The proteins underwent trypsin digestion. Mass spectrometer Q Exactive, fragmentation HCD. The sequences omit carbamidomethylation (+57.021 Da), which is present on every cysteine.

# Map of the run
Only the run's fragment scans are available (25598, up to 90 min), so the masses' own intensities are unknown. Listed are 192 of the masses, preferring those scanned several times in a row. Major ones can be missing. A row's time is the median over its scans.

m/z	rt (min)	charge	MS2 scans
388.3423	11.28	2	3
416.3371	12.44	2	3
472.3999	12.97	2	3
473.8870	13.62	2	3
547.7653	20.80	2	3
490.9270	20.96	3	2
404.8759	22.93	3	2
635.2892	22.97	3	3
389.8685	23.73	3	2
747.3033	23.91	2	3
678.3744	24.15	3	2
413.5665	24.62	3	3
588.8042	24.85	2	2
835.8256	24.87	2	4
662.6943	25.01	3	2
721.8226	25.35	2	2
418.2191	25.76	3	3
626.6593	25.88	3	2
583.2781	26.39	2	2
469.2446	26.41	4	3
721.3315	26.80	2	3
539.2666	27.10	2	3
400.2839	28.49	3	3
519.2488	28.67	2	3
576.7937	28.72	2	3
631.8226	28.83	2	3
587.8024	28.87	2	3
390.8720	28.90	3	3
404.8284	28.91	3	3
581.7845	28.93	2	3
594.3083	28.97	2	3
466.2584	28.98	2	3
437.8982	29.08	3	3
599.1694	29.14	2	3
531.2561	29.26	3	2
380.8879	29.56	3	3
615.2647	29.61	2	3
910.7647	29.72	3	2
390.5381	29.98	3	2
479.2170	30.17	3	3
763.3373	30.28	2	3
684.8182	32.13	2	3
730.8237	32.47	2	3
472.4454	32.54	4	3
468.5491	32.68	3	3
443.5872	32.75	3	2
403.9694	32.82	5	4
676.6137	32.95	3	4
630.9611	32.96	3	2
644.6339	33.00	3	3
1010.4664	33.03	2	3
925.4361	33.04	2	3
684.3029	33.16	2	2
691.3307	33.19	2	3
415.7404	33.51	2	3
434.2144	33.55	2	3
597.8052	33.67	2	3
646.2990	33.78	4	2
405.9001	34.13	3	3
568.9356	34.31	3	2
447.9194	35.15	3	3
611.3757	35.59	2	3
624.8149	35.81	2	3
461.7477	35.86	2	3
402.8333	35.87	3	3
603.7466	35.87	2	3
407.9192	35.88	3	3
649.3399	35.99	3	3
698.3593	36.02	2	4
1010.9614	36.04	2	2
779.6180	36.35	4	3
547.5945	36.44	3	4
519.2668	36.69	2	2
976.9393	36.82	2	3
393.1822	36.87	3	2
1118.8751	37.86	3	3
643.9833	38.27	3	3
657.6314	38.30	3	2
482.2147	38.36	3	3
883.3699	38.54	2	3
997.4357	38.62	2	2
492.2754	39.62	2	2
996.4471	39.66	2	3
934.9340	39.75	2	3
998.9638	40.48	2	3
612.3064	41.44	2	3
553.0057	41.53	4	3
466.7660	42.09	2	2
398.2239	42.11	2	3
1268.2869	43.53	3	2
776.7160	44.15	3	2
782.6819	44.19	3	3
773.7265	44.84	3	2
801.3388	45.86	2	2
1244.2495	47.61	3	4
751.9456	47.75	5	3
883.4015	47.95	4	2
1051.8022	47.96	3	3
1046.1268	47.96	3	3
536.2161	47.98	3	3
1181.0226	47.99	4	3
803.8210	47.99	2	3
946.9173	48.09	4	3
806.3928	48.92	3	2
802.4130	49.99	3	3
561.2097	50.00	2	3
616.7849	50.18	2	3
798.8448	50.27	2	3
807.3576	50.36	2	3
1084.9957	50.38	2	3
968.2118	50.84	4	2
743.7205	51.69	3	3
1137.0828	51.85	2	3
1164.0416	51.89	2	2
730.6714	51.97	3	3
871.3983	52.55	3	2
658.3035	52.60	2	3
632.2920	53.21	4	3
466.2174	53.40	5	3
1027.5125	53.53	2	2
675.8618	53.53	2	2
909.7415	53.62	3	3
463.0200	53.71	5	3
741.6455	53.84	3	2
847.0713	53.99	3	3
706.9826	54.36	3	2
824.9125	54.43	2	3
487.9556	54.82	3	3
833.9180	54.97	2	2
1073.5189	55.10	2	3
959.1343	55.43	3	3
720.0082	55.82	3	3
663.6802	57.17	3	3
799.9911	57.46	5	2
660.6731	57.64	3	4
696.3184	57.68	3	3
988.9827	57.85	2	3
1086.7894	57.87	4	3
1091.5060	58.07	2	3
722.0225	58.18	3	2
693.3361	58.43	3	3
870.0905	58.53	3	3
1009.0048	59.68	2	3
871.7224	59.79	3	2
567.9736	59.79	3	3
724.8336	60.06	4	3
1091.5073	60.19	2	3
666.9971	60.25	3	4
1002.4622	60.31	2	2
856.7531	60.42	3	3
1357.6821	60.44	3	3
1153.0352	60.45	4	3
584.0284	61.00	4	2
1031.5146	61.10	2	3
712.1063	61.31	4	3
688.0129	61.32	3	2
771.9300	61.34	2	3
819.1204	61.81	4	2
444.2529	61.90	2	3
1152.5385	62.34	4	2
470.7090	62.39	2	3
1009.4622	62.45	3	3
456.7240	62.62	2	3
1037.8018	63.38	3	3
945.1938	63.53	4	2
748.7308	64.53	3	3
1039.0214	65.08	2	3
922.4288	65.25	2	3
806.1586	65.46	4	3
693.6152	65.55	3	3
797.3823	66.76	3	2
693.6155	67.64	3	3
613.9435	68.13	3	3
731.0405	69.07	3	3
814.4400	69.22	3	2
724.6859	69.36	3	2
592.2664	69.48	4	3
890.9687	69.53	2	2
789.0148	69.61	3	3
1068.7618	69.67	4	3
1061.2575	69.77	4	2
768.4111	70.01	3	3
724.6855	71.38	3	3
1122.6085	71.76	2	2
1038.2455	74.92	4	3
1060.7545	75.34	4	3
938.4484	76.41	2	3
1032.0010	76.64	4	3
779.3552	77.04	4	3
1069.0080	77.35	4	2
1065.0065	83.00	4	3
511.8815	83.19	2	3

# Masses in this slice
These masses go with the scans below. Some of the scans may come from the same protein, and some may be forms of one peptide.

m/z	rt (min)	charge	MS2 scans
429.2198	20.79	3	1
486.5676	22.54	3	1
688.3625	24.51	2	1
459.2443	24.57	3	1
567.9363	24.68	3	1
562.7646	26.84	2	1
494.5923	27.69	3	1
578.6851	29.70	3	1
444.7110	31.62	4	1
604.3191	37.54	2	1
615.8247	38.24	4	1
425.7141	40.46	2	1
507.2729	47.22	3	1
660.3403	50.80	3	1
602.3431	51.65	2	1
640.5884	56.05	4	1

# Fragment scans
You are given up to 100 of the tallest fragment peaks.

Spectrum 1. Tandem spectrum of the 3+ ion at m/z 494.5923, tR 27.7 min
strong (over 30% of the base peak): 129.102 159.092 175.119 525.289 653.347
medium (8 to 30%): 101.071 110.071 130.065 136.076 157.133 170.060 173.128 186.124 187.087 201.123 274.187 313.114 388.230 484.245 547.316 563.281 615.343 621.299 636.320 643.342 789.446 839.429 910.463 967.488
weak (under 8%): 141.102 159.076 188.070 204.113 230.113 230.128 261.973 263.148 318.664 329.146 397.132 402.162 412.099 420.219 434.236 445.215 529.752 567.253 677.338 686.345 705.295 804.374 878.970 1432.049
What each peak is:
ion	m/z
y1+ +R	175.119
y2+ +V	274.187
y3+ +N	388.230
y4+ +H	525.289
y4++	263.148
y5+ +Q	653.347
y6+ +W	839.429
y6++	420.219
y7+ +A	910.463
y8+ +G	967.488
y8++	484.245
y10++ +GT	563.281
y12++ +LD	677.338
b7+	643.342
y5-NH3+	636.320
y5-NH3++	318.664
a7+	615.343
internal GT	159.076
internal TGA	230.113
imm Q	101.071
imm H	110.071
imm W	159.092
Assignment: KLDGTGAWQHNVR (prob. 99%)

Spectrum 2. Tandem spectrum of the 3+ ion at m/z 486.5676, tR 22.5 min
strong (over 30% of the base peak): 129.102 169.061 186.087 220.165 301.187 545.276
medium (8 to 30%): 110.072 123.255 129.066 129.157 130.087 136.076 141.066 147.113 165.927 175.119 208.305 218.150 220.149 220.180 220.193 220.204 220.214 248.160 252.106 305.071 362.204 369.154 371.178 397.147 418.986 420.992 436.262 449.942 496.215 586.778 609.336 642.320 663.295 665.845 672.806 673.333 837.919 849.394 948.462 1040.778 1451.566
What each peak is:
ion	m/z
y1+ +K	147.113
y2+ +T	248.160
y3+ +N	362.204
y6+ +ADD	663.295
y8+ +SV	849.394
y9+ +V	948.462
y11++ +SH	586.778
y13++ +GD	672.806
y1-H2O+	129.102
y1-NH3+	130.087
internal GDSH	397.147
imm H	110.072
Assignment: IGDSHVSVADDNTK (prob. 99%)

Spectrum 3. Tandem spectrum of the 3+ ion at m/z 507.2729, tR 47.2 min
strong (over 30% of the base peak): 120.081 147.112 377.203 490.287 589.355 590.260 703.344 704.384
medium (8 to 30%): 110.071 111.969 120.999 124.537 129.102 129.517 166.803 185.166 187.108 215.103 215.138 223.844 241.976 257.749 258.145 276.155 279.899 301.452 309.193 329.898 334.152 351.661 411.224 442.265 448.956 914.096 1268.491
What each peak is:
ion	m/z
y1+ +K	147.112
y2+ +E	276.155
y3+ +T	377.203
y4+ +L	490.287
y5+ +V	589.355
y6+ +D	704.384
b5+	590.260
b6+ +L	703.344
y1-H2O+	129.102
y2-H2O+	258.145
internal DV-CO	187.108
internal DV	215.103
internal LT	215.138
internal KAEL	442.265
Assignment: M[+15.9949]NKAELIDVLTEK (prob. 99%)

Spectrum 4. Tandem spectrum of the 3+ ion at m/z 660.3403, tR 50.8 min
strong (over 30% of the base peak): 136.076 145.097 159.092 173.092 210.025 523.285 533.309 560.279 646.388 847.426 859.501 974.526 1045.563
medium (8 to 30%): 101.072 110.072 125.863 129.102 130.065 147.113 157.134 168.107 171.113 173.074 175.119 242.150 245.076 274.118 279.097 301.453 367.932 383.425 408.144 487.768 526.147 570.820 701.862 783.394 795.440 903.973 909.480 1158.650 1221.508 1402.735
What each peak is:
ion	m/z
y1+ +R	175.119
y5+	646.388
y8+ +GGV	859.501
y9+ +D	974.526
y9++	487.768
y10+ +A	1045.563
y10++	523.285
y11+ +L	1158.650
y13++ +DE	701.862
y14++ +Y	783.394
y16++ +GA	847.426
y17++ +L	903.973
b2+ +TA	173.092
y11-H2O++	570.820
a2+	145.097
internal LG	171.113
internal ALG	242.150
internal DE	245.076
internal YD	279.097
internal YDE	408.144
imm Y	136.076
Assignment: TALGAYDELADGGVKELTR (prob. 99%)

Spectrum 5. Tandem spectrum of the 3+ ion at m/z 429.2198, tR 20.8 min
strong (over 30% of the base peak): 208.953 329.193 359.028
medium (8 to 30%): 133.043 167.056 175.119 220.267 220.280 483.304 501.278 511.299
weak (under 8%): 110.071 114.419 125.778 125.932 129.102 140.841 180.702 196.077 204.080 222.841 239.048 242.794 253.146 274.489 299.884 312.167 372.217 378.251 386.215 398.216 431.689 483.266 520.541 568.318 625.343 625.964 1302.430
What each peak is:
ion	m/z
y1+ +R	175.119
y3+ +PG	329.193
y5+ +AT	501.278
b4+	398.216
b5+ +I	511.299
b6+ +G	568.318
b7+ +G	625.343
y3-NH3+	312.167
y5-H2O+	483.266
a5+	483.304
imm C(cam)	133.043
Assignment: RPGSIGGCATPGR (prob. 99%)

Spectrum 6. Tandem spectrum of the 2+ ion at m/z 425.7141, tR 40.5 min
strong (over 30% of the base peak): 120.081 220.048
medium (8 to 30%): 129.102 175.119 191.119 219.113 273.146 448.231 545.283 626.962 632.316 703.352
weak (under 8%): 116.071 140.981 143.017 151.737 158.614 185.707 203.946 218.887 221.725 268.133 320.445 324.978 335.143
What each peak is:
ion	m/z
y1+ +R	175.119
y3+ +WS	448.231
y4+ +P	545.283
y4++	273.146
y5+ +S	632.316
y6+ +A	703.352
b2+ +FA	219.113
a2+	191.119
imm F	120.081
Assignment: FASPWSR (prob. 99%)

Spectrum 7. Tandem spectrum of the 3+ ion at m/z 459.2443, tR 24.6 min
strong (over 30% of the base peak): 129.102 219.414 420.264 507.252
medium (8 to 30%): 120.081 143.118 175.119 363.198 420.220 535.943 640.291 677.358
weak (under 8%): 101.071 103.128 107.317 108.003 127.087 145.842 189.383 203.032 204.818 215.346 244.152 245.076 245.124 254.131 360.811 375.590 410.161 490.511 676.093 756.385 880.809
What each peak is:
ion	m/z
y1+ +R	175.119
y3+ +ST	363.198
y4+ +G	420.220
y5+ +S	507.252
y5++	254.131
y7+ +GI	677.358
b7+	756.385
y5-H2O++	245.124
imm Q	101.071
Assignment: VKDEVQGISGSTR (prob. 99%)

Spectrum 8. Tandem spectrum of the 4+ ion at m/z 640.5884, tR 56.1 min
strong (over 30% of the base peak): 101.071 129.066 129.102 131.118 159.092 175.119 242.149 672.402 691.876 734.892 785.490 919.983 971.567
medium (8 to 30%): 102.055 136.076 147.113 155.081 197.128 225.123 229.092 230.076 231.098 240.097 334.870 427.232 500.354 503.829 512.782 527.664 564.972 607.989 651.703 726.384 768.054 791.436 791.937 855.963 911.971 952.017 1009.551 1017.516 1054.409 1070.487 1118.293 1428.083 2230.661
What each peak is:
ion	m/z
y1+ +R	175.119
y4+ +VLI	500.354
y6+ +GD	672.402
y7+ +I	785.490
y8+ +W	971.567
y19++	1009.551
b2+ +GA	129.066
b3+ +L	242.149
b5+ +QG	427.232
y18-H2O++	952.017
a2+	101.071
imm W	159.092
Assignment: GALQGDPGSGKPDAHTVWIGDVLIR (prob. 90%)

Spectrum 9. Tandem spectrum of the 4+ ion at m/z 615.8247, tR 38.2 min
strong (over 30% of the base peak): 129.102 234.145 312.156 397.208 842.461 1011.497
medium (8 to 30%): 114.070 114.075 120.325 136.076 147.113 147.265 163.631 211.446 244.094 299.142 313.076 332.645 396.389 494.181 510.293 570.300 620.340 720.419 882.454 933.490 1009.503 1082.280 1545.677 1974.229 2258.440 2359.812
What each peak is:
ion	m/z
y1+ +K	147.113
y2+ +S	234.145
y3+ +Y	397.208
y4+ +I	510.293
y8+	882.454
y9+ +E	1011.497
y10++ +K	570.300
y1-H2O+	129.102
internal PVD	312.156
imm Y	136.076
Assignment: VNEQGNRIPVDVKEGDTVIYSK (prob. 90%)

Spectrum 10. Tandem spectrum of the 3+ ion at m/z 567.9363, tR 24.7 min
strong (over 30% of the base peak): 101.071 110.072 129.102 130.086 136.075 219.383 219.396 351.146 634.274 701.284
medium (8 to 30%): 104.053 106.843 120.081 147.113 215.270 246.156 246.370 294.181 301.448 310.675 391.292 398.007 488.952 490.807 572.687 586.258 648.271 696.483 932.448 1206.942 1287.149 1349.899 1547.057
What each peak is:
ion	m/z
y1+ +K	147.113
y2+ +F	294.181
b5+	586.258
b6+ +D	701.284
b6++	351.146
b11++	648.271
y1-H2O+	129.102
y1-NH3+	130.086
imm Q	101.071
imm H	110.072
imm F	120.081
Assignment: DARENDQSQNHIFK (prob. 90%)

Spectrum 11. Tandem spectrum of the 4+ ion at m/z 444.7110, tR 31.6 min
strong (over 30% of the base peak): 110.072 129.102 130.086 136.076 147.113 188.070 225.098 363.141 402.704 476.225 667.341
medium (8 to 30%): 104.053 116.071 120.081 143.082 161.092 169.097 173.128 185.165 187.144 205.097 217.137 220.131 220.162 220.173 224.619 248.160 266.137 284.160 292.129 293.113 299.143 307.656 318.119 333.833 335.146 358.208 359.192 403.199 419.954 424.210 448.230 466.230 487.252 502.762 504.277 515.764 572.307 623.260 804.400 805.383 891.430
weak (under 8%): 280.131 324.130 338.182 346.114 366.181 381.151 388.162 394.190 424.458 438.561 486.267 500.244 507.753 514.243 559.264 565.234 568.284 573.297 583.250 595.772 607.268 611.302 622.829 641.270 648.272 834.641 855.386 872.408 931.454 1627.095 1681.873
What each peak is:
ion	m/z
y1+ +K	147.113
y2+ +T	248.160
y4+ +QQ	504.277
y5+ +Y	667.341
y6+ +H	804.400
y6++	402.704
y7+ +S	891.430
y8++ +L	502.762
y9++ +M	568.284
b3+ +ENH	381.151
b5+ +LM[+15.9949]	641.270
y1-H2O+	129.102
y1-NH3+	130.086
y2-NH3++	116.071
y3-H2O+	358.208
y3-NH3+	359.192
y4-H2O+	486.267
y4-NH3+	487.252
y6-NH3++	394.190
b3-H2O+	363.141
b4-H2O+	476.225
b5-H2O+	623.260
internal SH	225.098
internal YQ	292.129
internal LSH	338.182
internal SHY	388.162
imm M	104.053
imm H	110.072
imm Y	136.076
Assignment: ENHLM[+15.9949]MLSHYQQTK (prob. 98%)

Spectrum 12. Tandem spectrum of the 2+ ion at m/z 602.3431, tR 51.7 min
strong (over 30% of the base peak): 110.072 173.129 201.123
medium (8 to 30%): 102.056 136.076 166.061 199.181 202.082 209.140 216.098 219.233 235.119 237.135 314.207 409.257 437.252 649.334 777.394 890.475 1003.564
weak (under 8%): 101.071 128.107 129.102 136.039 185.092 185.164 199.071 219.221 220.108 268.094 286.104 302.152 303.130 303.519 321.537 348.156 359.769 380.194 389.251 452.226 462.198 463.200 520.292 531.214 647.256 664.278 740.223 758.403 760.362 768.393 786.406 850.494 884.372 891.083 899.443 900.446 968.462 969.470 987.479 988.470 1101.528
What each peak is:
ion	m/z
y3+ +ITR	389.251
y4+ +M	520.292
y5+ +E	649.334
y6+ +Q	777.394
y7+ +I	890.475
y8+ +L	1003.564
b2+ +TV	201.123
b3+ +L	314.207
y6-NH3+	760.362
y6-H2O++	380.194
a2+	173.129
imm Q	101.071
imm E	102.056
Assignment: TVLIQEMITR (prob. 99%)

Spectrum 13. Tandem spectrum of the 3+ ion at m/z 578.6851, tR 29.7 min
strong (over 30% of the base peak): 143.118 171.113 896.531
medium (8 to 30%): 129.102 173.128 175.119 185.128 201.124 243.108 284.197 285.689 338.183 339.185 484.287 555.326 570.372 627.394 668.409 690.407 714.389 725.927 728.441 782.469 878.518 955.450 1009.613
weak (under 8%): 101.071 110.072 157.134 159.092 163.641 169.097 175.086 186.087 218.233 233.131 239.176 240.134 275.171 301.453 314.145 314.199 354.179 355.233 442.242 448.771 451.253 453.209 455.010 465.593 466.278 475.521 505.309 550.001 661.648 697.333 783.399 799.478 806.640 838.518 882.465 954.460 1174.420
What each peak is:
ion	m/z
y1+ +R	175.119
y5+	570.372
y5++	285.689
y6+ +G	627.394
y6++	314.199
y7+ +T	728.441
y8+ +A	799.478
y9+ +P	896.531
y9++	448.771
y10+ +L	1009.613
y10++	505.309
y14++	690.407
y15++ +A	725.927
y15+++	484.287
y16++ +I	782.469
b2+ +AV	171.113
b3+ +I	284.197
b4+ +A	355.233
b9+	838.518
y9-H2O+	878.518
a2+	143.118
internal IA-CO	157.134
internal PA	169.097
internal IA	185.128
internal GQ	186.087
internal GGQ	243.108
internal AGGQ	314.145
imm Q	101.071
Assignment: AVIAGGQKLPATGPAVKR (prob. 99%)

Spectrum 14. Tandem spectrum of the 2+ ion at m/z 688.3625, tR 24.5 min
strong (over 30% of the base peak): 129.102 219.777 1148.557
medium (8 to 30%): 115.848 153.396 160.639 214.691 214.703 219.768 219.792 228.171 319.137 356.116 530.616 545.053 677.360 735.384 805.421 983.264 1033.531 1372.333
What each peak is:
ion	m/z
y7+	677.360
y8+ +Q	805.421
y10+ +EV	1033.531
y11+ +D	1148.557
b2+ +VK	228.171
Assignment: VKDEVQGISGSTR (prob. 90%)

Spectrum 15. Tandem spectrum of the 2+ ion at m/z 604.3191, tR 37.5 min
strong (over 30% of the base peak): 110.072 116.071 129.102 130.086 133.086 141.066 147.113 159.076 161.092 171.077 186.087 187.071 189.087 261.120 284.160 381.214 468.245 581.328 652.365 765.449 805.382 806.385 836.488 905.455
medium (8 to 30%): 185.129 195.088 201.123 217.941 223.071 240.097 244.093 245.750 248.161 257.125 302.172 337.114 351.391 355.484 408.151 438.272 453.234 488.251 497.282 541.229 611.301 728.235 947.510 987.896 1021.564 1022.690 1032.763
What each peak is:
ion	m/z
y1+ +K	147.113
y3+ +YA	381.214
y4+ +S	468.245
y5+ +L	581.328
y6+ +A	652.365
y7+ +L	765.449
y8+ +A	836.488
y10+ +GQ	1021.564
b2+ +GE	187.071
b3+ +G	244.093
y1-H2O+	129.102
y1-NH3+	130.086
y2-NH3+	201.123
a2+	159.076
internal GQA	257.125
Assignment: GEGQALALSYAK (prob. 99%)

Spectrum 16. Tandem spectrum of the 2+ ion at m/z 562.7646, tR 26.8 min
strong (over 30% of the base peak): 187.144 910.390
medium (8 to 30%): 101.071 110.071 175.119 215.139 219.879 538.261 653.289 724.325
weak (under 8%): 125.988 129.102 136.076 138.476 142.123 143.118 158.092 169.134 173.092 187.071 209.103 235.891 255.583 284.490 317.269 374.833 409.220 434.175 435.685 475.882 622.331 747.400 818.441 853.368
What each peak is:
ion	m/z
y1+ +R	175.119
y3+ +YA	409.220
y4+ +E	538.261
y5+ +D	653.289
y6+ +A	724.325
y7+ +E	853.368
y8+ +G	910.390
b2+ +TI	215.139
y1-NH3+	158.092
a2+	187.144
internal GE	187.071
imm Y	136.076
Assignment: TIGEADEYAR (prob. 99%)

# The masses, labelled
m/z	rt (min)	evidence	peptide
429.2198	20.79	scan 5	RPGSIGGCATPGR
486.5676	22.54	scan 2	IGDSHVSVADDNTK
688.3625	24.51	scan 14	VKDEVQGISGSTR
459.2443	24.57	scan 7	VKDEVQGISGSTR
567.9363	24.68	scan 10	DARENDQSQNHIFK
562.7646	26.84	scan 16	TIGEADEYAR
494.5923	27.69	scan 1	KLDGTGAWQHNVR
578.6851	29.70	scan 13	AVIAGGQKLPATGPAVKR
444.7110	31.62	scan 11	ENHLM[+15.9949]MLSHYQQTK
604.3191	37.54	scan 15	GEGQALALSYAK
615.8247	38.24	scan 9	VNEQGNRIPVDVKEGDTVIYSK
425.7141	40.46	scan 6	FASPWSR
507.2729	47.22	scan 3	M[+15.9949]NKAELIDVLTEK
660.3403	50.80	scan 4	TALGAYDELADGGVKELTR
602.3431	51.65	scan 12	TVLIQEMITR
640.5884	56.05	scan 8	GALQGDPGSGKPDAHTVWIGDVLIR